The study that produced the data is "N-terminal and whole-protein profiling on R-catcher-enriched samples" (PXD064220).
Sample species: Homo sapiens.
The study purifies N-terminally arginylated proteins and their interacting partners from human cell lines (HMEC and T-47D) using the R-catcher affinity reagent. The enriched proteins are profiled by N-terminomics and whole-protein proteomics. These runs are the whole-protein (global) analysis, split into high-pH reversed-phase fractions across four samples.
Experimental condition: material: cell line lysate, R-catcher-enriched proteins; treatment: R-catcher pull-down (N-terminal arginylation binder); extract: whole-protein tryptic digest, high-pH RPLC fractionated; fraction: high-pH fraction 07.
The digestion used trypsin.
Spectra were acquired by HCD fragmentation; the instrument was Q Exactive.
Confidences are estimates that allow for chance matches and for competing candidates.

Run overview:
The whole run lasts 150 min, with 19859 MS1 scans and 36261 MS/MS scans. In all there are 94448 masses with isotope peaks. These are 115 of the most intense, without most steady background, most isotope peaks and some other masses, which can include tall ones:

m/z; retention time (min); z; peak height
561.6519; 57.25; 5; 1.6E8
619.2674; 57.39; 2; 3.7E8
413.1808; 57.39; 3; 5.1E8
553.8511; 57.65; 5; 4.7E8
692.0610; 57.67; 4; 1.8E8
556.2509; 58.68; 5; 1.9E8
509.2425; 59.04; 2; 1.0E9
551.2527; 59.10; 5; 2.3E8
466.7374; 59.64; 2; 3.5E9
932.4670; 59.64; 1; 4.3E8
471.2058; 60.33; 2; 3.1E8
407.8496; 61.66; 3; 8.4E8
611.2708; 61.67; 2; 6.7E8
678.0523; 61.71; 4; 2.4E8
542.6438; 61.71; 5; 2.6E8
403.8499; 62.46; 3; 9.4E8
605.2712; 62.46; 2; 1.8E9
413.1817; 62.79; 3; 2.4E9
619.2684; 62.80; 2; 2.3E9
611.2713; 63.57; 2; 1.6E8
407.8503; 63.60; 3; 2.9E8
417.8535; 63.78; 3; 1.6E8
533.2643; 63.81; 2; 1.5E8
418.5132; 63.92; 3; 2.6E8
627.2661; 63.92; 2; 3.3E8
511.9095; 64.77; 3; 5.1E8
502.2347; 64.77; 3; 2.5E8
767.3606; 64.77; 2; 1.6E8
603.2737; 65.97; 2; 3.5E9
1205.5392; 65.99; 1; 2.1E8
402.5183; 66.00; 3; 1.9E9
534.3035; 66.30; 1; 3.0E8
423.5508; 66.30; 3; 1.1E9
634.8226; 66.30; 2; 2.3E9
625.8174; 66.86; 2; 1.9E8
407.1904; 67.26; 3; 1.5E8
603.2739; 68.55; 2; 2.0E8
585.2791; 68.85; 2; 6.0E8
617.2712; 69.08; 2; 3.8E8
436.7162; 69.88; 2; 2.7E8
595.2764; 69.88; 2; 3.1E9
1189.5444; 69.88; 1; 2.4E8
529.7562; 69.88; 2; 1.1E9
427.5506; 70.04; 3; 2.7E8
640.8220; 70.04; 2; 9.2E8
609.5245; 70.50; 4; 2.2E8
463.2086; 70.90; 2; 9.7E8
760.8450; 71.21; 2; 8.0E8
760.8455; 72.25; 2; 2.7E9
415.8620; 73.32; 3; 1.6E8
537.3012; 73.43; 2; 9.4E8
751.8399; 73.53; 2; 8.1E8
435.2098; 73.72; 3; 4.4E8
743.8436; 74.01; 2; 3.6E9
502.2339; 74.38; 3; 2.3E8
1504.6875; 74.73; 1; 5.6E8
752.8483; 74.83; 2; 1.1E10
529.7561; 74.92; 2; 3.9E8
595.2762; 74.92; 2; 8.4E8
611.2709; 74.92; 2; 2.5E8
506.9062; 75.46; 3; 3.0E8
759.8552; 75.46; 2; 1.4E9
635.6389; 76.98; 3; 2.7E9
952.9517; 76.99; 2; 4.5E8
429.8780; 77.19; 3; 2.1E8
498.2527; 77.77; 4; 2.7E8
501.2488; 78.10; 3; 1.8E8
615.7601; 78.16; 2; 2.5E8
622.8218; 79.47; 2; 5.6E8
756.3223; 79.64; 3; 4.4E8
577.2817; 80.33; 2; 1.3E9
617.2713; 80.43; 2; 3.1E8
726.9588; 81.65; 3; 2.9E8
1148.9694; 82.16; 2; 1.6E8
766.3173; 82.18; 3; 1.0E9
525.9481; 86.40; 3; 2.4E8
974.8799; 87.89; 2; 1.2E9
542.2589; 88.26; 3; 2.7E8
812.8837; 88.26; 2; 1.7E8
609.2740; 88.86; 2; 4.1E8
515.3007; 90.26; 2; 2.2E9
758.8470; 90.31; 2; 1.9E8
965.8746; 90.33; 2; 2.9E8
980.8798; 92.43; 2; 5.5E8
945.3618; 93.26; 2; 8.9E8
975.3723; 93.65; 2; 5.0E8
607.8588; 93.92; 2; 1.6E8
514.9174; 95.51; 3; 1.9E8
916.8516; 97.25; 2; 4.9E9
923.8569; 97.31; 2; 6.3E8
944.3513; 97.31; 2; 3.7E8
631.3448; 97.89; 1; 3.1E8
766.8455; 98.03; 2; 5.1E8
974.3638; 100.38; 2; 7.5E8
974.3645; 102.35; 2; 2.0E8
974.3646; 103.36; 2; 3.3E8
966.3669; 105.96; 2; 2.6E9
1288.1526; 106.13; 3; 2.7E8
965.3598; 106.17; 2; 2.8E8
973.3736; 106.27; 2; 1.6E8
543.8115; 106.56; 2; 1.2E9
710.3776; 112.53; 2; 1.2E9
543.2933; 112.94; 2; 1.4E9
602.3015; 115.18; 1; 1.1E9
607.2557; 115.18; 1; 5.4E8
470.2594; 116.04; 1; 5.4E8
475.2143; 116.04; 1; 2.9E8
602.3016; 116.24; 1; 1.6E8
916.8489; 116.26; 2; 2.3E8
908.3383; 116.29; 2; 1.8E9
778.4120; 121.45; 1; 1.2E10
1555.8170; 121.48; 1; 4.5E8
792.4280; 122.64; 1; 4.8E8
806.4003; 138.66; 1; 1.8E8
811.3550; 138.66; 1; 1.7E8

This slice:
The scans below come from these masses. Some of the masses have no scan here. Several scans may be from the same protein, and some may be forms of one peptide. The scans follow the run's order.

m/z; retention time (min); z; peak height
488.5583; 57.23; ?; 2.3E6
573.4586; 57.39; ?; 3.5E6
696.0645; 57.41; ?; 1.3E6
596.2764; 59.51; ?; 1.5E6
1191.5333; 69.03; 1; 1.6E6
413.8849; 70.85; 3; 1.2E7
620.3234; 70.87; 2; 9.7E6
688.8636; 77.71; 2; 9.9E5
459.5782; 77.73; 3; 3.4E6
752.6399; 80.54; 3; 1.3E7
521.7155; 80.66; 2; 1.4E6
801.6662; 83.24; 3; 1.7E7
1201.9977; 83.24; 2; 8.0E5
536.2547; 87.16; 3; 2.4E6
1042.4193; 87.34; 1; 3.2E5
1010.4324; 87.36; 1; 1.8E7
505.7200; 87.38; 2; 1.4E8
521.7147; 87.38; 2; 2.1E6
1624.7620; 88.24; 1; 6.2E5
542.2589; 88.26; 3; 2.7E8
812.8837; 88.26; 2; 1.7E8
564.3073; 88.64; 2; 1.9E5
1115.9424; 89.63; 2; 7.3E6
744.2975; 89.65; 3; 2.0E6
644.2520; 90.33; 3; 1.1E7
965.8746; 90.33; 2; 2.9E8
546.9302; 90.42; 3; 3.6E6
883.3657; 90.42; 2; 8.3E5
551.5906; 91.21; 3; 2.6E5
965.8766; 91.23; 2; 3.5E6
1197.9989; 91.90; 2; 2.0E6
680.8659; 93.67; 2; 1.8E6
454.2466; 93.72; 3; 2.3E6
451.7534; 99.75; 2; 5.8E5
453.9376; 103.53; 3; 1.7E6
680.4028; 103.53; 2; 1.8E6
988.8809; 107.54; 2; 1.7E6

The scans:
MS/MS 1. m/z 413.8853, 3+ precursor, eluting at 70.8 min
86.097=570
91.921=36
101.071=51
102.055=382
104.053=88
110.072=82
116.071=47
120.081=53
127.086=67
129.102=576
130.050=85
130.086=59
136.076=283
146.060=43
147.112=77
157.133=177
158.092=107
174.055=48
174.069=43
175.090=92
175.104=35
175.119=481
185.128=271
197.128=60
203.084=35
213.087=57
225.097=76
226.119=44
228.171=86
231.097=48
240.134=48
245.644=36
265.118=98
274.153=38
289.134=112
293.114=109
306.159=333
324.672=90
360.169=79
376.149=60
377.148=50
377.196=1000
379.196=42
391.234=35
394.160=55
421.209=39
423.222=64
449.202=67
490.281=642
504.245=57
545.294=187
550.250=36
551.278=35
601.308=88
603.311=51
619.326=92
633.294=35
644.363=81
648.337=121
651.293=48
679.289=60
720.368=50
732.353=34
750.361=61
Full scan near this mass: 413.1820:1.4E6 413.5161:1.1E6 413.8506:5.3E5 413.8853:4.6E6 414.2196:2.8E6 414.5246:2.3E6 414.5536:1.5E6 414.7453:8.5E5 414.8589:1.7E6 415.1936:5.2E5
Putative IDs:
- VKYETELAMR, 0.98
Protein: Keratin, type I cytoskeletal 18 (KRT18, P05783) (or a close relative)
Peak identities: 86.097 -> L/I immonium, 102.055 -> E immonium, 104.053 -> M immonium, 136.076 -> Y immonium, 157.133 -> LA-CO internal, 158.092 -> y1-NH3, 175.090 -> AM-CO internal, 175.119 -> y1, 185.128 -> LA internal, 203.084 -> AM internal, 213.087 -> ET-H2O internal, 228.171 -> b2, 231.097 -> ET internal, 245.644 -> y4(2+), 265.118 -> YE-CO internal, 289.134 -> y2-NH3, 293.114 -> YE internal, 306.159 -> y2, 360.169 -> y3-NH3, 376.149 -> YET-H2O internal, 377.196 -> y3, 391.234 -> b3, 394.160 -> YET internal, 421.209 -> KYE internal, 423.222 -> b7-H2O(2+), 490.281 -> y4, 601.308 -> y5-H2O, 603.311 -> b5-H2O, 619.326 -> y5, 720.368 -> y6, 732.353 -> b6-H2O, 750.361 -> b6

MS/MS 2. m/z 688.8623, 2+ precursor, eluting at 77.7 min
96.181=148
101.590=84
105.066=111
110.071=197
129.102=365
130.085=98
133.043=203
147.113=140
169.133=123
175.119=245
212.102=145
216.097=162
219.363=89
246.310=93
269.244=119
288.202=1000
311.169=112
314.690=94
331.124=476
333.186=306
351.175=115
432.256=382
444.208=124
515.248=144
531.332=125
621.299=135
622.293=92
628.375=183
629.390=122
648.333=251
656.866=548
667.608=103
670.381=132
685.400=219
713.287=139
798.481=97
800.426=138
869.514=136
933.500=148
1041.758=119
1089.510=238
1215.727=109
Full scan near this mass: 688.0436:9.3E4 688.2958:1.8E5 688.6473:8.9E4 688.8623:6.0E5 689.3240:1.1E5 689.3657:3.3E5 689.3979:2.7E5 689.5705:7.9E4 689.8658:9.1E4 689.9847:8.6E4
Putative IDs:
- SQDLAKIM(ox)ADIR, 0.99
Protein: Keratin, type I cytoskeletal 18 (KRT18, P05783) (or a close relative)
Peak identities: 175.119 -> y1, 216.097 -> b2, 288.202 -> y2, 331.124 -> b3, 444.208 -> b4, 515.248 -> b5, 621.299 -> y5, 656.866 -> precursor-CH4SO(2+), 798.481 -> y7-CH4SO, 869.514 -> y8-CH4SO

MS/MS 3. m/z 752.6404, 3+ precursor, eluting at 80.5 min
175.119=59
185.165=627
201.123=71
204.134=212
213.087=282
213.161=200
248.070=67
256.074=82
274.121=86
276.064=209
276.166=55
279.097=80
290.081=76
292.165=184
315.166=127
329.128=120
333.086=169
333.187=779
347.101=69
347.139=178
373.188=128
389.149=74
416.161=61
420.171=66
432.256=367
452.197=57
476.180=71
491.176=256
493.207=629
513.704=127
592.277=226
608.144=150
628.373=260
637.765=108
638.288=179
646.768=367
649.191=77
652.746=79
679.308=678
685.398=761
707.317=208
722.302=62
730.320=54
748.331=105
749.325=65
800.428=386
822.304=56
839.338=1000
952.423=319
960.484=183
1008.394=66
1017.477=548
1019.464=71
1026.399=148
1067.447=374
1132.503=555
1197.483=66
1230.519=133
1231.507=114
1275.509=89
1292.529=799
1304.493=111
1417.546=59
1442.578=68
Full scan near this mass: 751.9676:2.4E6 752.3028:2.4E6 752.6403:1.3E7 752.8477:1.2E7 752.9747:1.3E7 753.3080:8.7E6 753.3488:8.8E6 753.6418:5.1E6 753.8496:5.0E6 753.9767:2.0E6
Putative IDs:
- YKC(cam)SVC(cam)P(ox)DYDLC(cam)SVC(cam)EGK, 0.75
Protein: Sequestosome-1 (SQSTM1, Q13501), if the peptide is right
Peak identities: 204.134 -> y2, 292.165 -> b2, 315.166 -> y3-H2O, 329.128 -> C(cam)SV-H2O internal, 347.101 -> C(cam)EG internal, 347.139 -> C(cam)SV internal, 389.149 -> DLC(cam) internal, 420.171 -> y7(2+), 452.197 -> b3, 476.180 -> y4-NH3, 493.207 -> y4, 513.704 -> b8(2+), 592.277 -> y5, 638.288 -> b5, 652.746 -> b10(2+), 679.308 -> y6, 822.304 -> y7-NH3, 839.338 -> y7, 952.423 -> y8, 1008.394 -> b8-H2O, 1026.399 -> b8, 1067.447 -> y9, 1230.519 -> y10, 1304.493 -> b10

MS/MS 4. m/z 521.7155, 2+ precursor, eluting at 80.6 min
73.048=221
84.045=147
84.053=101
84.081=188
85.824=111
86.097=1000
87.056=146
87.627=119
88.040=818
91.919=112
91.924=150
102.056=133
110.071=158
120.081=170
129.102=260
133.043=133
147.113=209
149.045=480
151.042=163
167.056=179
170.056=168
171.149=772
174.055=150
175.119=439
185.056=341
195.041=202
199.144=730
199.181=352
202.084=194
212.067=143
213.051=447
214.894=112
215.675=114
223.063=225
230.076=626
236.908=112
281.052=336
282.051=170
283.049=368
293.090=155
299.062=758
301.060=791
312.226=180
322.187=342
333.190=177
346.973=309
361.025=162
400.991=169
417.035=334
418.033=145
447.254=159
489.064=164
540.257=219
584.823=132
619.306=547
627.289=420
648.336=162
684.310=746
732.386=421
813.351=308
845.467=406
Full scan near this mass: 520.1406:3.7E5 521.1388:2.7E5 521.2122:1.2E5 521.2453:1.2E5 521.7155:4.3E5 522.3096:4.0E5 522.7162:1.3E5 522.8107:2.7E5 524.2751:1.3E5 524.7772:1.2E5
Putative IDs:
- DNEGSW(diox)FR, 0.90
Protein: Protein NipSnap homolog 1 (NIPSNAP1, Q9BPW8)
Peak identities: 84.045 -> E-H2O immonium, 87.056 -> N immonium, 88.040 -> a1, 102.056 -> E immonium, 120.081 -> F immonium, 175.119 -> y1, 202.084 -> a2, 212.067 -> b2-H2O, 213.051 -> b2-NH3, 230.076 -> b2, 322.187 -> y2, 540.257 -> y3, 627.289 -> y4, 684.310 -> y5, 813.351 -> y6

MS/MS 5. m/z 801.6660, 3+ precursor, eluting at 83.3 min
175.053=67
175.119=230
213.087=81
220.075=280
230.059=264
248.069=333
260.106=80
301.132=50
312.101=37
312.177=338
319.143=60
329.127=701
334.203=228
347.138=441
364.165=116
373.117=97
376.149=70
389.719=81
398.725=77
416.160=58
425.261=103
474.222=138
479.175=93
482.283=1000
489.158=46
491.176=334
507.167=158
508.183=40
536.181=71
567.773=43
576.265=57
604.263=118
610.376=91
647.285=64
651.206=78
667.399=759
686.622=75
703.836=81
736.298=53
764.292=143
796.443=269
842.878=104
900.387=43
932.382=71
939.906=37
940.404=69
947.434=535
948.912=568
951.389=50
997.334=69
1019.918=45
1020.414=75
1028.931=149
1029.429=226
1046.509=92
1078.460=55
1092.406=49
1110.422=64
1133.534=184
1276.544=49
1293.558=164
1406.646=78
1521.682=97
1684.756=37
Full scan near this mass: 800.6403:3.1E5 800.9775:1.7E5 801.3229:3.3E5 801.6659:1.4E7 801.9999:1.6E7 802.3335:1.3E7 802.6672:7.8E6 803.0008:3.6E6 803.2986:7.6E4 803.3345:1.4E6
Putative IDs:
- C(cam)SVC(cam)PDYDLC(cam)SVC(triox)EGKGLHR, 0.90
Protein: Sequestosome-1 (SQSTM1, Q13501)
Peak identities: 175.119 -> y1, 213.087 -> PD internal, 220.075 -> a2, 230.059 -> b2-H2O, 248.069 -> b2, 260.106 -> VC(cam) internal, 312.177 -> y2, 319.143 -> a3, 329.127 -> b3-H2O, 334.203 -> y6(2+), 347.138 -> b3, 373.117 -> C(cam)PD internal, 376.149 -> PDY internal, 389.719 -> y7-H2O(2+), 398.725 -> y7(2+), 425.261 -> y3, 474.222 -> y8(2+), 479.175 -> a4, 482.283 -> y4, 489.158 -> b4-H2O, 491.176 -> PDYD internal, 507.167 -> b4, 536.181 -> C(cam)PDY internal, 604.263 -> PDYDL internal, 610.376 -> y5, 647.285 -> y11(2+), 667.399 -> y6, 703.836 -> y12(2+), 764.292 -> PDYDLC(cam) internal, 796.443 -> y7, 842.878 -> y14(2+), 900.387 -> y15(2+), 939.906 -> y16-H2O(2+), 940.404 -> y16-NH3(2+), 947.434 -> y8, 948.912 -> y16(2+), 997.334 -> b8, 1019.918 -> y17-H2O(2+), 1020.414 -> y17-NH3(2+), 1028.931 -> y17(2+), 1029.429 -> y17(2+)+i, 1046.509 -> y9, 1078.460 -> y18(2+), 1092.406 -> b9-H2O, 1110.422 -> b9, 1133.534 -> y10, 1276.544 -> y11-NH3, 1293.558 -> y11, 1406.646 -> y12, 1521.682 -> y13, 1684.756 -> y14

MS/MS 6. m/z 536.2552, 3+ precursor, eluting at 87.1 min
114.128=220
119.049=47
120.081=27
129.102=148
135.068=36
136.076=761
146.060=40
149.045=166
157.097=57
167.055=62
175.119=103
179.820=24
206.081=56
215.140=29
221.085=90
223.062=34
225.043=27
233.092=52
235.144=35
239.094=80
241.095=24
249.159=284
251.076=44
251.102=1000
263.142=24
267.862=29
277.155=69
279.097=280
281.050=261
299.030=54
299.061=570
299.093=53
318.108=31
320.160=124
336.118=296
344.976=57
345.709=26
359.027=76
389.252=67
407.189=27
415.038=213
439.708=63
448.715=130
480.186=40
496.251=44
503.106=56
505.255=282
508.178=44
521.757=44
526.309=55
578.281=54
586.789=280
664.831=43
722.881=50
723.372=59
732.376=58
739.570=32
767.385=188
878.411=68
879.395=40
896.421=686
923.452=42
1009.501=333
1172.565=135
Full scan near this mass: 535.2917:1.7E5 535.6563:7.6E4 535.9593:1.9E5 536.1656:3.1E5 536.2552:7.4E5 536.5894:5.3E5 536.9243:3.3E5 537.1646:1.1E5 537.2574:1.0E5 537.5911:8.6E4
Putative IDs:
- DYGVYLED(-h2o)SGHTLR, 0.70
- DYGVYLEDS(-h2o)GHTLR, 0.20
Protein: Peroxiredoxin-4 (PRDX4, Q13162)
Peak identities (first sequence): 129.102 -> GV-CO internal, 136.076 -> Y immonium, 157.097 -> GV internal, 175.119 -> y1, 215.140 -> TL internal, 249.159 -> YL-CO internal, 251.102 -> a2, 277.155 -> YL internal, 279.097 -> b2, 318.108 -> b3-H2O, 320.160 -> YGV internal, 336.118 -> b3, 389.252 -> y3, 439.708 -> y8-H2O(2+), 448.715 -> y8(2+), 496.251 -> y9-H2O(2+), 505.255 -> y9(2+), 526.309 -> y4, 578.281 -> y10-NH3(2+), 586.789 -> y10(2+), 664.831 -> y12(2+), 767.385 -> y7, 878.411 -> y8-H2O, 879.395 -> y8-NH3, 896.421 -> y8, 1009.501 -> y9, 1172.565 -> y10

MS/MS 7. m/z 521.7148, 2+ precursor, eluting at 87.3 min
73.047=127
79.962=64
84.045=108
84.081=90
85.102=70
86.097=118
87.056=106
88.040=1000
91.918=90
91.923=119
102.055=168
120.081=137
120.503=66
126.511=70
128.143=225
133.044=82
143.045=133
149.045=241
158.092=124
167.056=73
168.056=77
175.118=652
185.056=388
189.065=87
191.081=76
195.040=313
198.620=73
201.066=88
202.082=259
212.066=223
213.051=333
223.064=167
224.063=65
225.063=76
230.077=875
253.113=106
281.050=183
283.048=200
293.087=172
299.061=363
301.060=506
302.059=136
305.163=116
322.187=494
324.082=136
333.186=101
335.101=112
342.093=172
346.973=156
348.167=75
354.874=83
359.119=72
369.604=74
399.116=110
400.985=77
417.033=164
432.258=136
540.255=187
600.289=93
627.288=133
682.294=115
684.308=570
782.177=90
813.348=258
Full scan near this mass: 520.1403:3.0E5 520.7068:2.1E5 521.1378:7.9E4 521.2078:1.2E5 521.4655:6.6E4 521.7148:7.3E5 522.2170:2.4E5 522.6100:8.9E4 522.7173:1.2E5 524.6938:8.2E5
The same precursor as scan 4, but 7 min later. Shared peaks include scan 4's b2, y1, y2, y3, y4, y5 and y6.
Putative IDs:
- DNEGSW(diox)FR, 0.90
Protein: Protein NipSnap homolog 1 (NIPSNAP1, Q9BPW8)
Peak identities: 84.045 -> E-H2O immonium, 87.056 -> N immonium, 88.040 -> a1, 102.055 -> E immonium, 120.081 -> F immonium, 158.092 -> y1-NH3, 175.118 -> y1, 202.082 -> a2, 212.066 -> b2-H2O, 213.051 -> b2-NH3, 230.077 -> b2, 305.163 -> y2-NH3, 322.187 -> y2, 342.093 -> b3-NH3, 359.119 -> b3, 399.116 -> b4-NH3, 540.255 -> y3, 627.288 -> y4, 684.308 -> y5, 813.348 -> y6

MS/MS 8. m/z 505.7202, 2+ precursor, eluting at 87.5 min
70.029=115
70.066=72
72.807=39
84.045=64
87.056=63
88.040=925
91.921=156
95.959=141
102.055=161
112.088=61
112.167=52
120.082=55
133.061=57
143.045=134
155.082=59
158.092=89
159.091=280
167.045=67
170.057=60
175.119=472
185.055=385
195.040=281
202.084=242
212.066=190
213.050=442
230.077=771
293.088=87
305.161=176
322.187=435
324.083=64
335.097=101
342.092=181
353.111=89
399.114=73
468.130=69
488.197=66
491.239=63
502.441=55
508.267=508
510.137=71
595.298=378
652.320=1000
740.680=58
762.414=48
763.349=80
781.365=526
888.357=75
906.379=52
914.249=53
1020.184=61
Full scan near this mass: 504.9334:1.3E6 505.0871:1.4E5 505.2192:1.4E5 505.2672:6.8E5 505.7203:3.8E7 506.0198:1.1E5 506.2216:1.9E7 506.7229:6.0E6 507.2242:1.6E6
Relative to scan 7, the neutral mass is about 31.99 Da lighter. Recurring here: that scan's b2, y1 and y2. Moved by the same mass: that scan's y3 to 508.267, y4 to 595.298, y5 to 652.320, y6 to 781.365.
Putative IDs:
- DNEGSWFR, 0.99
Protein: Protein NipSnap homolog 1 (NIPSNAP1, Q9BPW8)
Peak identities: 84.045 -> E-H2O immonium, 87.056 -> N immonium, 88.040 -> a1, 102.055 -> E immonium, 112.088 -> R-NH3 immonium, 120.082 -> F immonium, 158.092 -> y1-NH3, 159.091 -> W immonium, 175.119 -> y1, 202.084 -> a2, 212.066 -> b2-H2O, 213.050 -> b2-NH3, 230.077 -> b2, 305.161 -> y2-NH3, 322.187 -> y2, 342.092 -> b3-NH3, 399.114 -> b4-NH3, 491.239 -> y3-NH3, 508.267 -> y3, 595.298 -> y4, 652.320 -> y5, 763.349 -> y6-H2O, 781.365 -> y6

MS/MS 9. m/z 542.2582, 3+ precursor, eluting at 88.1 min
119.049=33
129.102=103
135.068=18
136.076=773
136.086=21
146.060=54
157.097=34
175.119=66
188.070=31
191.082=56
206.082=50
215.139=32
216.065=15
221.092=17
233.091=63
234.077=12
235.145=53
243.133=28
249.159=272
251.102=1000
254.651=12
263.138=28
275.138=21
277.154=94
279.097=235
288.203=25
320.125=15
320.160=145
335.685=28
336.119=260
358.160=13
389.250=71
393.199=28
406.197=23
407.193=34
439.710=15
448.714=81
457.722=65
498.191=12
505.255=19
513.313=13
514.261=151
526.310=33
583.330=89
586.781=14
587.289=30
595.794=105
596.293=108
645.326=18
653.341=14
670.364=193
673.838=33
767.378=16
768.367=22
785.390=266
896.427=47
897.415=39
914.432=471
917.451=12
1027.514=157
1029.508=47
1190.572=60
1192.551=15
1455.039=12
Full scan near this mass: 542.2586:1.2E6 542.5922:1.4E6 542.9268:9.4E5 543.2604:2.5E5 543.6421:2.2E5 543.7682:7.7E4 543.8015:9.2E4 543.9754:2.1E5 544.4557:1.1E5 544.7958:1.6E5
Putative IDs:
- DYGVYLEDSGHTLR, 0.99
Protein: Peroxiredoxin-4 (PRDX4, Q13162)
Peak identities: 129.102 -> GV-CO internal, 136.076 -> Y immonium, 157.097 -> GV internal, 175.119 -> y1, 215.139 -> TL internal, 221.092 -> YG internal, 235.145 -> VY-CO internal, 243.133 -> LE internal, 249.159 -> YL-CO internal, 251.102 -> a2, 254.651 -> y4-H2O(2+), 263.138 -> VY internal, 277.154 -> YL internal, 279.097 -> b2, 288.203 -> y2, 320.160 -> YGV internal, 335.685 -> y6(2+), 336.119 -> b3, 358.160 -> LED internal, 389.250 -> y3, 393.199 -> y7(2+), 406.197 -> YLE internal, 448.714 -> y8-H2O(2+), 457.722 -> y8(2+), 505.255 -> y9-H2O(2+), 514.261 -> y9(2+), 526.310 -> y4, 583.330 -> y5, 595.794 -> y10(2+), 596.293 -> y10(2+)+i, 645.326 -> y11(2+), 653.341 -> y6-NH3, 670.364 -> y6, 673.838 -> y12(2+), 767.378 -> y7-H2O, 768.367 -> y7-NH3, 785.390 -> y7, 896.427 -> y8-H2O, 914.432 -> y8, 1027.514 -> y9, 1190.572 -> y10

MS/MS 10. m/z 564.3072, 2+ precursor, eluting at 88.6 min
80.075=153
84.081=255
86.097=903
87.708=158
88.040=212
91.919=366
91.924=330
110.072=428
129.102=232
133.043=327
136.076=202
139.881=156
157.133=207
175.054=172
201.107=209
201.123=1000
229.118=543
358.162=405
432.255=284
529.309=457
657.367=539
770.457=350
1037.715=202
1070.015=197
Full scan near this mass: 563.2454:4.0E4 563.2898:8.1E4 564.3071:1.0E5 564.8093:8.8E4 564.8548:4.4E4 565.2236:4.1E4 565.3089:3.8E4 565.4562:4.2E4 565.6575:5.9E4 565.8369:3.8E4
Putative IDs:
- DLELGAPVASR, 0.99
Protein: Protein Shroom3 (SHROOM3, Q8TF72)
Peak identities: 86.097 -> L/I immonium, 88.040 -> a1, 201.123 -> a2, 229.118 -> b2, 358.162 -> b3, 432.255 -> y4, 529.309 -> y5, 657.367 -> y7, 770.457 -> y8

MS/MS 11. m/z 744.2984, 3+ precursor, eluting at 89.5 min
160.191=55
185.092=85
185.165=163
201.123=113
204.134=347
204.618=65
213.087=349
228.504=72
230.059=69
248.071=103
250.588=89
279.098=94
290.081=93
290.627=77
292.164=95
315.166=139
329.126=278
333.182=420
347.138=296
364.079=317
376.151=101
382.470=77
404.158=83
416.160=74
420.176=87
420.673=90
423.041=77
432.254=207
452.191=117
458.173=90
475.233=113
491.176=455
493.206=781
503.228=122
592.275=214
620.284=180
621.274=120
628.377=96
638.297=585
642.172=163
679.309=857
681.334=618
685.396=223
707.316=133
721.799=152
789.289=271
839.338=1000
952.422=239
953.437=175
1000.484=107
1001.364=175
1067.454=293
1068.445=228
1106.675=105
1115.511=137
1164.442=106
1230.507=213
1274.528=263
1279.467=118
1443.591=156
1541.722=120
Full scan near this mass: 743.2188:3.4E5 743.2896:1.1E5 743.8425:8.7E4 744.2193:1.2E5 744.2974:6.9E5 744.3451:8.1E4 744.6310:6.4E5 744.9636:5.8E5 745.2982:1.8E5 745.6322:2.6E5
Putative IDs:
- YKC(cam)SVC(triox)PDYDLC(cam)SVC(cam)EGK, 0.90
Protein: Sequestosome-1 (SQSTM1, Q13501)
Peak identities: 185.092 -> PD-CO internal, 204.134 -> y2, 213.087 -> PD internal, 230.059 -> C(cam)S-H2O internal, 248.071 -> C(cam)S internal, 279.098 -> DY internal, 290.081 -> C(cam)E internal, 292.164 -> b2, 315.166 -> y3-H2O, 329.126 -> C(cam)SV-H2O internal, 333.182 -> y3, 347.138 -> C(cam)SV internal, 364.079 -> C(triox)PD internal, 376.151 -> PDY internal, 420.176 -> y7(2+), 452.191 -> b3, 475.233 -> KC(cam)SV internal, 491.176 -> PDYD internal, 493.206 -> y4, 592.275 -> y5, 620.284 -> b5-H2O, 621.274 -> b5-NH3, 638.297 -> b5, 679.309 -> y6, 721.799 -> y12(2+), 789.289 -> b6, 839.338 -> y7, 952.422 -> y8, 1001.364 -> b8, 1067.454 -> y9, 1164.442 -> b9, 1230.507 -> y10, 1279.467 -> b10

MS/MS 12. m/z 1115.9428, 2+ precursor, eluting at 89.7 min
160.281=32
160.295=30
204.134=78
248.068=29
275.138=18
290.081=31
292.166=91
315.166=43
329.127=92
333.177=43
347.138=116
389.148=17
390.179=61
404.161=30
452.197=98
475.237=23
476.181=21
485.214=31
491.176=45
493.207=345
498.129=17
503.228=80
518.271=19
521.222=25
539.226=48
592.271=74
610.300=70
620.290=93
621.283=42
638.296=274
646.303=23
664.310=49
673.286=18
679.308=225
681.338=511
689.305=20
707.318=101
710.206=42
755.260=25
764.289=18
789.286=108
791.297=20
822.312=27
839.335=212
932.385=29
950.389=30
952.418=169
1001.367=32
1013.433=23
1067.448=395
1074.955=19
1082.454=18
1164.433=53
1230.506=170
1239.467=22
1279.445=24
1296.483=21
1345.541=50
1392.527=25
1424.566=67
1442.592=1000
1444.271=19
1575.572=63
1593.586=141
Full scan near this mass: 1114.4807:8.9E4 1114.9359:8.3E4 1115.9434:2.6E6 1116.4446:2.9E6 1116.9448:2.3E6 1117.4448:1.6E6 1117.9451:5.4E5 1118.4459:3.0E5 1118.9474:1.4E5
Same neutral mass as scan 11, at another charge and at about the same time. Recurring here: scan 11's y3, y4, y5, y6, y7, y8, y9 and y10.
Putative IDs:
- YKC(cam)SVC(triox)PDYDLC(cam)SVC(cam)EGK, 0.90
Protein: Sequestosome-1 (SQSTM1, Q13501)
Peak identities: 204.134 -> y2, 248.068 -> C(cam)S internal, 275.138 -> b2-NH3, 290.081 -> C(cam)E internal, 292.166 -> b2, 315.166 -> y3-H2O, 329.127 -> C(cam)SV-H2O internal, 333.177 -> y3, 347.138 -> C(cam)SV internal, 389.148 -> DLC(cam) internal, 452.197 -> b3, 476.181 -> y4-NH3, 491.176 -> PDYD internal, 493.207 -> y4, 498.129 -> C(cam)SVC(triox) internal, 521.222 -> b4-H2O, 539.226 -> b4, 592.271 -> y5, 610.300 -> a5, 620.290 -> b5-H2O, 638.296 -> b5, 679.308 -> y6, 764.289 -> PDYDLC(cam) internal, 789.286 -> b6, 822.312 -> y7-NH3, 839.335 -> y7, 952.418 -> y8, 1001.367 -> b8, 1067.448 -> y9, 1164.433 -> b9, 1230.506 -> y10, 1279.445 -> b10, 1345.541 -> y11, 1392.527 -> b11, 1424.566 -> y12-H2O, 1442.592 -> y12, 1575.572 -> y13-H2O, 1593.586 -> y13

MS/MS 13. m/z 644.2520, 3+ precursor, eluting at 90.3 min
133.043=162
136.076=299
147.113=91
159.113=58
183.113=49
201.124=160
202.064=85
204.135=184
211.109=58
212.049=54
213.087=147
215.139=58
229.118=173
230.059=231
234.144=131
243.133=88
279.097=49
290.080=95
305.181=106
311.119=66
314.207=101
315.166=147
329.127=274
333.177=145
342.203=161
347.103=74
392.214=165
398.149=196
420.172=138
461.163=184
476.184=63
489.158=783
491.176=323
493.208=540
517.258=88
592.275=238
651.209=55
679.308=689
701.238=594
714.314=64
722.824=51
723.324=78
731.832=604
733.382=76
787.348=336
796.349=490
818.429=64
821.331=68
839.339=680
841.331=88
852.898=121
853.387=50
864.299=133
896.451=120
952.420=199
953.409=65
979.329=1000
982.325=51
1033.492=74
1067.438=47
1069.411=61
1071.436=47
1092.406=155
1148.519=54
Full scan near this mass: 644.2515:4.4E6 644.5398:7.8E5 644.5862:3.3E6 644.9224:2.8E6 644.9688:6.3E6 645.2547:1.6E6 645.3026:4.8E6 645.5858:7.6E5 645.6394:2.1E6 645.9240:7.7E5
Against scan 12, this peptide measures about 300.14 Da lighter. Shared peaks include scan 12's y2, y3, y4, y5, y6, y7, y8 and y9. Moved by the same mass: that scan's b6 to 489.158 (b4 here), b8 to 701.238 (b6 here), b9 to 864.299 (b7 here), b10 to 979.329 (b8 here), b11 to 1092.406 (b9 here).
Putative IDs:
- C(cam)S(-h2o)VC(cam)PDYDLC(cam)SVC(cam)EGK, 0.90
Protein: Sequestosome-1 (SQSTM1, Q13501)
Peak identities: 133.043 -> a1, 136.076 -> Y immonium, 147.113 -> y1, 201.124 -> DL-CO internal, 202.064 -> a2, 204.135 -> y2, 212.049 -> b2-H2O, 213.087 -> PD internal, 229.118 -> DL internal, 230.059 -> b2, 279.097 -> DY internal, 290.080 -> C(cam)E internal, 311.119 -> b3-H2O, 315.166 -> y3-H2O, 329.127 -> b3, 333.177 -> y3, 347.103 -> C(cam)EG internal, 420.172 -> y7(2+), 461.163 -> a4, 476.184 -> y4-NH3, 489.158 -> b4, 491.176 -> PDYD internal, 493.208 -> y4, 592.275 -> y5, 679.308 -> y6, 701.238 -> b6, 821.331 -> y7-H2O, 839.339 -> y7, 864.299 -> b7, 952.420 -> y8, 979.329 -> b8, 1067.438 -> y9, 1092.406 -> b9

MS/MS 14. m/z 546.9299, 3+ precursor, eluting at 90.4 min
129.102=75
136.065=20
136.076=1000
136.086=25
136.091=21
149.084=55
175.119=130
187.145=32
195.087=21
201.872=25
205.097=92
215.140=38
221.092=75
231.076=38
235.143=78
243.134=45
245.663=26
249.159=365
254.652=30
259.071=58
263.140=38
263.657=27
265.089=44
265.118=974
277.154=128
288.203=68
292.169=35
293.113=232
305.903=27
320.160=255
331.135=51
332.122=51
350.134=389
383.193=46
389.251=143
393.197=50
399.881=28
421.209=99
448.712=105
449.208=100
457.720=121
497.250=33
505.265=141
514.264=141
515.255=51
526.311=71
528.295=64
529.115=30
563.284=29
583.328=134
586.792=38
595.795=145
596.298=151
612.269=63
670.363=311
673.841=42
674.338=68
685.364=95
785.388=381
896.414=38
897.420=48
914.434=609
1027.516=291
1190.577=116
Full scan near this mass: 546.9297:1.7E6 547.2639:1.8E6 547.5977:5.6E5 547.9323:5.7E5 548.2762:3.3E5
Putative IDs: not identified

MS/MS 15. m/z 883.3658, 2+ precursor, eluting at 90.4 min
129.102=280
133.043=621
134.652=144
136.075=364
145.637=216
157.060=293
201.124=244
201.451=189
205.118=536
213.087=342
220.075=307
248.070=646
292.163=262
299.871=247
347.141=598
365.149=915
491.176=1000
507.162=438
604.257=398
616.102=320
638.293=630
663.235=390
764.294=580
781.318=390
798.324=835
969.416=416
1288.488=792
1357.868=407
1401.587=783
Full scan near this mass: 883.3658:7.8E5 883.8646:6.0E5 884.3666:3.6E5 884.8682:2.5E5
Putative IDs:
- YKC(cam)SVC(cam)PDYDLC(cam)SV, 0.90
Protein: Sequestosome-1 (SQSTM1, Q13501)
Peak identities: 133.043 -> C(cam) immonium, 136.075 -> Y immonium, 205.118 -> y2, 213.087 -> PD internal, 220.075 -> C(cam)S-CO internal, 248.070 -> C(cam)S internal, 292.163 -> b2, 347.141 -> y3-H2O, 365.149 -> y3, 491.176 -> PDYD internal, 604.257 -> PDYDL internal, 638.293 -> b5, 764.294 -> PDYDLC(cam) internal, 781.318 -> b12(2+), 798.324 -> b6, 1288.488 -> b10, 1401.587 -> b11

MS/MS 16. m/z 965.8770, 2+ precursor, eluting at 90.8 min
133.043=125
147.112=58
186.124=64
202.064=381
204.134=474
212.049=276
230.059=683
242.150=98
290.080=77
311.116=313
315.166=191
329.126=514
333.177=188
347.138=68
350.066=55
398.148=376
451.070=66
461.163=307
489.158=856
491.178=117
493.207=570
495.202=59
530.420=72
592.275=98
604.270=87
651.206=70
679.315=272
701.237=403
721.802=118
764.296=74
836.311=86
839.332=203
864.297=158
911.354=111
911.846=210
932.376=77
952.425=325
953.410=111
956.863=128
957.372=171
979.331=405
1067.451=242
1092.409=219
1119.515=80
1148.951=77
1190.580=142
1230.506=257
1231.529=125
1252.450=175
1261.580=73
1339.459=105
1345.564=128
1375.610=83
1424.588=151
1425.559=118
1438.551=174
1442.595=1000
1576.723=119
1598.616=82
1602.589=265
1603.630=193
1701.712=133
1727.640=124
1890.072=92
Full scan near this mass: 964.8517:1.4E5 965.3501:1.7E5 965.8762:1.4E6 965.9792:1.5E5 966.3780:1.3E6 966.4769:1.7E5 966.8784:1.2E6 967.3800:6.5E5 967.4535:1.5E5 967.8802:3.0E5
The same neutral mass as scan 13, in a different charge state and at about the same time. Recurring here: scan 13's y2, y3, y4, y5, y6, y7, y8 and y9.
Putative IDs:
- C(cam)S(-h2o)VC(cam)PDYDLC(cam)SVC(cam)EGK, 0.90
Protein: Sequestosome-1 (SQSTM1, Q13501)
Peak identities: 133.043 -> a1, 147.112 -> y1, 186.124 -> y2-H2O, 202.064 -> a2, 204.134 -> y2, 212.049 -> b2-H2O, 230.059 -> b2, 290.080 -> C(cam)E internal, 311.116 -> b3-H2O, 315.166 -> y3-H2O, 329.126 -> b3, 333.177 -> y3, 347.138 -> C(cam)SV internal, 461.163 -> a4, 489.158 -> b4, 491.178 -> PDYD internal, 493.207 -> y4, 592.275 -> y5, 679.315 -> y6, 701.237 -> b6, 721.802 -> y12(2+), 764.296 -> PDYDLC(cam) internal, 836.311 -> a7, 839.332 -> y7, 864.297 -> b7, 952.425 -> y8, 956.863 -> precursor-H2O(2+), 957.372 -> precursor-NH3(2+), 979.331 -> b8, 1067.451 -> y9, 1092.409 -> b9, 1230.506 -> y10, 1252.450 -> b10, 1339.459 -> b11, 1345.564 -> y11, 1424.588 -> y12-H2O, 1425.559 -> y12-NH3, 1438.551 -> b12, 1442.595 -> y12, 1701.712 -> y14, 1727.640 -> b14

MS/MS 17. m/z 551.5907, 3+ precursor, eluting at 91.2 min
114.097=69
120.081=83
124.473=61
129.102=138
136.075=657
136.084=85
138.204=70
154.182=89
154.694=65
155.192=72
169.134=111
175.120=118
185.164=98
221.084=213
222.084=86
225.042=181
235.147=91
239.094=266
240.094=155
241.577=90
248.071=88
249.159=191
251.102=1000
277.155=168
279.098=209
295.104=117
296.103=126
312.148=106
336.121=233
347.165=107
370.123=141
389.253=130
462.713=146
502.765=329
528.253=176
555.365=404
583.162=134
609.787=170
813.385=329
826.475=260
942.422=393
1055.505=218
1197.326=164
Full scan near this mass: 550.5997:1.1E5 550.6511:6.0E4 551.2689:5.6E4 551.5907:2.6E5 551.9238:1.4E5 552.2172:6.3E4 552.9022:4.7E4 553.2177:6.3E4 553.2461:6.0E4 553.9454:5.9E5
Compared with scan 9, this peptide measures about 28.00 Da heavier. Shared peaks include that scan's b2, b3, y1 and y3. Shifted by that mass, divided by the ion's charge: that scan's y7 to 813.385, y8 to 942.422, y9 to 1055.505, y9(2+) to 528.253, y10(2+) to 609.787.
Putative IDs:
- DYGVYLEDS(fo)GHTLR, 0.80
Protein: Peroxiredoxin-4 (PRDX4, Q13162), if the peptide is right
Peak identities: 136.075 -> Y immonium, 175.120 -> y1, 249.159 -> YL-CO internal, 251.102 -> a2, 277.155 -> YL internal, 279.098 -> b2, 336.121 -> b3, 389.253 -> y3, 462.713 -> y8-H2O(2+), 528.253 -> y9(2+), 609.787 -> y10(2+), 813.385 -> y7, 942.422 -> y8, 1055.505 -> y9

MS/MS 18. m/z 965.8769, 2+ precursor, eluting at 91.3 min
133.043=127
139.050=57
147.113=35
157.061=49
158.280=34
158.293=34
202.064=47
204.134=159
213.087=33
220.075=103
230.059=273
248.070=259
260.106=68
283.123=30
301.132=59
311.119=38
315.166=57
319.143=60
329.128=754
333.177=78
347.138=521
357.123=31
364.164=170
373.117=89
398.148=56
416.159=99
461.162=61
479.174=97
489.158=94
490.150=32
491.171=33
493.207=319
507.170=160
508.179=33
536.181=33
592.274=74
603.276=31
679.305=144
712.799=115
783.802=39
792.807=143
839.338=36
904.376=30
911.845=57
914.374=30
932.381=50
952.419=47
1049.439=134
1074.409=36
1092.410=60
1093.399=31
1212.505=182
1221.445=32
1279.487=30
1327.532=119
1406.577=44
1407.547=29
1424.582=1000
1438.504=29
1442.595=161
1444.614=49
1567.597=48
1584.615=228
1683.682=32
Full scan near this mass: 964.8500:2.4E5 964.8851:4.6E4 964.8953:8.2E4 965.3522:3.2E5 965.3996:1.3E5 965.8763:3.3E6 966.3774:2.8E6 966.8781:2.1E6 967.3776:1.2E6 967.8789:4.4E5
The same precursor as scan 16. A modification may sit on another residue here, which would move the fragments between the two sites. The peaks in common include scan 16's y1, y2, y3, y4, y5, y6, y7 and y8.
Putative IDs:
- C(cam)SVC(cam)PDYD(-h2o)LC(cam)SVC(cam)EGK, 0.90
Protein: Sequestosome-1 (SQSTM1, Q13501)
Peak identities: 133.043 -> a1, 147.113 -> y1, 204.134 -> y2, 213.087 -> PD internal, 220.075 -> a2, 230.059 -> b2-H2O, 248.070 -> b2, 260.106 -> VC(cam) internal, 315.166 -> y3-H2O, 319.143 -> a3, 329.128 -> b3-H2O, 333.177 -> y3, 347.138 -> b3, 373.117 -> C(cam)PD internal, 479.174 -> a4, 489.158 -> b4-H2O, 493.207 -> y4, 507.170 -> b4, 536.181 -> C(cam)PDY internal, 592.274 -> y5, 679.305 -> y6, 712.799 -> y12(2+), 783.802 -> y13-H2O(2+), 792.807 -> y13(2+), 839.338 -> y7, 952.419 -> y8, 1049.439 -> y9, 1074.409 -> b9-H2O, 1092.410 -> b9, 1212.505 -> y10, 1327.532 -> y11, 1406.577 -> y12-H2O, 1407.547 -> y12-NH3, 1424.582 -> y12, 1567.597 -> y13-NH3, 1584.615 -> y13, 1683.682 -> y14

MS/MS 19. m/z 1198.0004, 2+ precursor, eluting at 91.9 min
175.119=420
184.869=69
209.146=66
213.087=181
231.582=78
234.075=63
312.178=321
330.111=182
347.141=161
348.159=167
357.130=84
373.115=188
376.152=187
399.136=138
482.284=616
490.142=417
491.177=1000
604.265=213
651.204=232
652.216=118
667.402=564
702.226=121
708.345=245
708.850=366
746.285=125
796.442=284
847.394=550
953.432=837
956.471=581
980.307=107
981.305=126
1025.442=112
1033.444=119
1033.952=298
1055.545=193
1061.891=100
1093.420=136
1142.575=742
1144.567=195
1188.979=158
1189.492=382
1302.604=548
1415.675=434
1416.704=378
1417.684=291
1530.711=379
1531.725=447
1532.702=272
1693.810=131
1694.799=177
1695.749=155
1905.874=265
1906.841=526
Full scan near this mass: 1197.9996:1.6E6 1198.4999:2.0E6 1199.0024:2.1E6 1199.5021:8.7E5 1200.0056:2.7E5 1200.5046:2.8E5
Against scan 5, the neutral mass is about 7.99 Da lighter. Recurring here: that scan's y1, y2, y4, y6 and y7.
Putative IDs:
- C(pyrocam)SVC(cam)PDYDLC(cam)SVC(cam)EGKGLHR, 0.70
Protein: Sequestosome-1 (SQSTM1, Q13501), if the peptide is right
Peak identities: 175.119 -> y1, 213.087 -> PD internal, 312.178 -> y2, 330.111 -> b3, 347.141 -> SVC(cam) internal, 373.115 -> C(cam)PD internal, 376.152 -> PDY internal, 482.284 -> y4, 490.142 -> b4, 491.177 -> PDYD internal, 604.265 -> PDYDL internal, 667.402 -> y6, 702.226 -> b6, 708.345 -> y12(2+), 708.850 -> y12(2+)+i, 796.442 -> y7, 847.394 -> y14(2+), 953.432 -> y16(2+), 956.471 -> y8, 980.307 -> b8, 981.305 -> b8+i, 1033.444 -> y17(2+), 1055.545 -> y9, 1142.575 -> y10, 1188.979 -> precursor-H2O(2+), 1189.492 -> precursor-NH3(2+), 1302.604 -> y11, 1415.675 -> y12, 1530.711 -> y13, 1531.725 -> y13+i, 1905.874 -> y16

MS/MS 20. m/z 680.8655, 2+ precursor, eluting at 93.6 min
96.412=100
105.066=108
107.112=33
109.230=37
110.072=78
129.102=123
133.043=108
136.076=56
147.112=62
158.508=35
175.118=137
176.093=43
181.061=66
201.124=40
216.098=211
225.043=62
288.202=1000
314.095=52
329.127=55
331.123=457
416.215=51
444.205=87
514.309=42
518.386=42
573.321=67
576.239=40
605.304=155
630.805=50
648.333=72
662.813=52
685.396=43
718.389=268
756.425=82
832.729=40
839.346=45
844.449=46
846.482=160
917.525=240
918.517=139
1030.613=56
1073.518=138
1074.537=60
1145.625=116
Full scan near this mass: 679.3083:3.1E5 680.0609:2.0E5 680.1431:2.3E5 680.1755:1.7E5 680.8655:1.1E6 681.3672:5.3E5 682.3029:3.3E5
Compared with scan 2, this peptide measures about 15.99 Da lighter. Shared peaks include that scan's b2, b3, b4, y1 and y2. Shifted by that mass: that scan's y5 to 605.304.
Putative IDs:
- SQDLAKIMADIR, 0.99
Protein: Keratin, type I cytoskeletal 18 (KRT18, P05783) (or a close relative)
Peak identities: 175.118 -> y1, 216.098 -> b2, 288.202 -> y2, 314.095 -> b3-NH3, 331.123 -> b3, 416.215 -> a4, 444.205 -> b4, 573.321 -> y10(2+), 605.304 -> y5, 718.389 -> y6, 756.425 -> b7, 846.482 -> y7, 917.525 -> y8, 1030.613 -> y9, 1073.518 -> b10, 1145.625 -> y10

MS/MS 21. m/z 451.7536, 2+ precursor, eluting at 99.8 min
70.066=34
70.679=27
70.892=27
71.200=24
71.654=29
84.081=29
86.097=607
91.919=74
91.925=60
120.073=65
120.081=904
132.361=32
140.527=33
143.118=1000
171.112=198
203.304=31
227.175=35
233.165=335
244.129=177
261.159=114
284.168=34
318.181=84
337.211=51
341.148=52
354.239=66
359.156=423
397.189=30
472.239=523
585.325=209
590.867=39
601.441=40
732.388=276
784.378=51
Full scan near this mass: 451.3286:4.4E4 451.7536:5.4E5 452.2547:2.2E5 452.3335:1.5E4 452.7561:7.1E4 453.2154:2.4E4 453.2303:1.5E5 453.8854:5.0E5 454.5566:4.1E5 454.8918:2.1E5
Putative IDs:
- GLFIIDD(-h2o)K, 0.80
- GLFIID(-h2o)DK, 0.05
Protein: Peroxiredoxin-4 (PRDX4, Q13162) (or a close relative)
Peak identities (first sequence): 84.081 -> K-NH3 immonium, 86.097 -> L/I immonium, 120.081 -> F immonium, 143.118 -> a2, 171.112 -> b2, 227.175 -> II internal, 233.165 -> LF-CO internal, 244.129 -> y2, 261.159 -> LF internal, 318.181 -> b3, 341.148 -> y3-H2O, 359.156 -> y3, 472.239 -> y4, 585.325 -> y5, 732.388 -> y6

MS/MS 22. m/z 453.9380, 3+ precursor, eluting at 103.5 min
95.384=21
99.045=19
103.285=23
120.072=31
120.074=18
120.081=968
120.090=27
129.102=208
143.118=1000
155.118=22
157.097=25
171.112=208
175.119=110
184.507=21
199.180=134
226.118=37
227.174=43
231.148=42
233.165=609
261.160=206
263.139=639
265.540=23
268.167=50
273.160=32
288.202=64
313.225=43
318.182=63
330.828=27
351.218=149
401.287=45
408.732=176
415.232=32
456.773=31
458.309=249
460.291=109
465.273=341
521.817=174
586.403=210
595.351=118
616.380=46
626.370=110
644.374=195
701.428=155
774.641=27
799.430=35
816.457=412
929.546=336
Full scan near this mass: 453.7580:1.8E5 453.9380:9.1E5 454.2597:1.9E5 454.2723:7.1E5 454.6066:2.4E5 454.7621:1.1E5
Putative IDs:
- GLFIIDDKGILR, 0.99
Protein: Peroxiredoxin-4 (PRDX4, Q13162) (or a close relative)
Peak identities: 120.081 -> F immonium, 143.118 -> a2, 171.112 -> b2, 175.119 -> y1, 199.180 -> II-CO internal, 227.174 -> II internal, 233.165 -> LF-CO internal, 261.160 -> LF internal, 288.202 -> y2, 318.182 -> b3, 351.218 -> y6(2+), 401.287 -> y3, 408.732 -> y7(2+), 458.309 -> y4, 465.273 -> y8(2+), 521.817 -> y9(2+), 586.403 -> y5, 595.351 -> y10(2+), 701.428 -> y6, 799.430 -> y7-NH3, 816.457 -> y7, 929.546 -> y8

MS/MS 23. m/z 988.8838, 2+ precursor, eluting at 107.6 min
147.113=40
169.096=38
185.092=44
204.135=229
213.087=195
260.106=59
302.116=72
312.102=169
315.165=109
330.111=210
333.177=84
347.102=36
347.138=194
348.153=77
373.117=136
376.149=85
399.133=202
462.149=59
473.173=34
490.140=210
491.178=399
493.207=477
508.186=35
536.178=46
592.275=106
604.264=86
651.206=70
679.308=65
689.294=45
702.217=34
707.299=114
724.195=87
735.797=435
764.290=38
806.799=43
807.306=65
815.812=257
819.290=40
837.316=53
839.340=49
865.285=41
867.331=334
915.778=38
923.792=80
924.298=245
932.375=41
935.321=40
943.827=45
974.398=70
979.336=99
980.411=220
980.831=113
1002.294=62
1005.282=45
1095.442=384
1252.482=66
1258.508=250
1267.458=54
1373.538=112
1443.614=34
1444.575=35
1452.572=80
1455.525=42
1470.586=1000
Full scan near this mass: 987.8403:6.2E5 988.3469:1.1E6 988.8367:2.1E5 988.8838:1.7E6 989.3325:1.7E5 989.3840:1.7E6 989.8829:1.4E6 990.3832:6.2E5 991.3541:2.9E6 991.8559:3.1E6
Relative to scan 16, the neutral mass is about 46.01 Da heavier. The peaks in common include scan 16's y1, y2, y3, y4 and y5.
Putative IDs:
- C(cam)SVC(cam)PDYDLC(cam)S(fo)VC(cam)EGK, 0.90
Protein: Sequestosome-1 (SQSTM1, Q13501)
Peak identities: 147.113 -> y1, 185.092 -> PD-CO internal, 204.135 -> y2, 213.087 -> PD internal, 260.106 -> VC(cam) internal, 315.165 -> y3-H2O, 333.177 -> y3, 347.102 -> C(cam)EG internal, 347.138 -> b3, 373.117 -> C(cam)PD internal, 376.149 -> PDY internal, 491.178 -> PDYD internal, 493.207 -> y4, 536.178 -> C(cam)PDY internal, 592.275 -> y5, 604.264 -> PDYDL internal, 689.294 -> y6-H2O, 707.299 -> y6, 735.797 -> y12(2+), 764.290 -> PDYDLC(cam) internal, 806.799 -> y13-H2O(2+), 807.306 -> y13-NH3(2+), 815.812 -> y13(2+), 867.331 -> y7, 979.336 -> b8-H2O, 980.411 -> y8, 1095.442 -> y9, 1258.508 -> y10, 1373.538 -> y11, 1452.572 -> y12-H2O, 1470.586 -> y12

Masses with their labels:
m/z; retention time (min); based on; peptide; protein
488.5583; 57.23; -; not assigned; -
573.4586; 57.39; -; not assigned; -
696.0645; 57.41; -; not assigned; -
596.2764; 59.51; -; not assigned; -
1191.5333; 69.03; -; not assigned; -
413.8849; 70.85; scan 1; VKYETELAMR; KRT18 (or a close relative)
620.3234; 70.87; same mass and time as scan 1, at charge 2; VKYETELAMR; KRT18 (or a close relative)
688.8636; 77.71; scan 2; SQDLAKIM(ox)ADIR; KRT18 (or a close relative)
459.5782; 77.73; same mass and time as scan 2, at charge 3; SQDLAKIM(ox)ADIR; KRT18 (or a close relative)
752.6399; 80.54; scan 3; YKC(cam)SVC(cam)P(ox)DYDLC(cam)SVC(cam)EGK (uncertain); SQSTM1, if the peptide is right
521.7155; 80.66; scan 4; DNEGSW(diox)FR; NIPSNAP1
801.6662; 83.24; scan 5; C(cam)SVC(cam)PDYDLC(cam)SVC(triox)EGKGLHR; SQSTM1
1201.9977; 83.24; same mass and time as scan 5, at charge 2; C(cam)SVC(cam)PDYDLC(cam)SVC(triox)EGKGLHR; SQSTM1
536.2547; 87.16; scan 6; DYGVYLED(-h2o)SGHTLR (site uncertain); PRDX4
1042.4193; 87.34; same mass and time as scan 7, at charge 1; DNEGSW(diox)FR; NIPSNAP1
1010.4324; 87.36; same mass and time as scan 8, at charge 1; DNEGSWFR; NIPSNAP1
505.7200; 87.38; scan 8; DNEGSWFR; NIPSNAP1
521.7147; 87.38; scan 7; DNEGSW(diox)FR; NIPSNAP1
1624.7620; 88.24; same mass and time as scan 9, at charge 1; DYGVYLEDSGHTLR; PRDX4
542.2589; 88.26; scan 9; DYGVYLEDSGHTLR; PRDX4
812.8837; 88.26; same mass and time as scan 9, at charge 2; DYGVYLEDSGHTLR; PRDX4
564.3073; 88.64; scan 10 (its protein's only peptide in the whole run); DLELGAPVASR; SHROOM3 (rests on one peptide)
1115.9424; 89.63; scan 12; YKC(cam)SVC(triox)PDYDLC(cam)SVC(cam)EGK; SQSTM1
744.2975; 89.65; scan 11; YKC(cam)SVC(triox)PDYDLC(cam)SVC(cam)EGK; SQSTM1
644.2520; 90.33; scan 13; C(cam)S(-h2o)VC(cam)PDYDLC(cam)SVC(cam)EGK; SQSTM1
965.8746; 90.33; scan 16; C(cam)S(-h2o)VC(cam)PDYDLC(cam)SVC(cam)EGK; SQSTM1
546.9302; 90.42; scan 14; not assigned; -
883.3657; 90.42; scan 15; YKC(cam)SVC(cam)PDYDLC(cam)SV; SQSTM1
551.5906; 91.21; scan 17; DYGVYLEDS(fo)GHTLR (uncertain); PRDX4, if the peptide is right
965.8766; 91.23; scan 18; C(cam)SVC(cam)PDYD(-h2o)LC(cam)SVC(cam)EGK; SQSTM1
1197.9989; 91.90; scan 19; C(pyrocam)SVC(cam)PDYDLC(cam)SVC(cam)EGKGLHR (uncertain); SQSTM1, if the peptide is right
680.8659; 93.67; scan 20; SQDLAKIMADIR; KRT18 (or a close relative)
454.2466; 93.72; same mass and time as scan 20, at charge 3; SQDLAKIMADIR; KRT18 (or a close relative)
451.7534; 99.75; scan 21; GLFIIDD(-h2o)K (site uncertain); PRDX4 (or a close relative)
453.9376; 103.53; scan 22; GLFIIDDKGILR; PRDX4 (or a close relative)
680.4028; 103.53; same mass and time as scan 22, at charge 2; GLFIIDDKGILR; PRDX4 (or a close relative)
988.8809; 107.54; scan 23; C(cam)SVC(cam)PDYDLC(cam)S(fo)VC(cam)EGK; SQSTM1

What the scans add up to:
- Scans 1, 2 and 20: 2 peptides of Keratin, type I cytoskeletal 18 (KRT18, P05783). These scans cover residues 166-175 and 242-253 of its 430 residues.
- Scans 5, 11, 12, 13, 15, 16, 18 and 23: 4 peptides of Sequestosome-1 (SQSTM1, Q13501). These scans cover residues 140-161 of its 440 residues. Scans 3 and 19 may belong here too.
- Scans 6, 9, 21 and 22: 3 peptides of Peroxiredoxin-4 (PRDX4, Q13162). These scans cover residues 187-212 of its 271 residues. 2 of the peptides could also come from a close relative. Scan 17 may belong here too.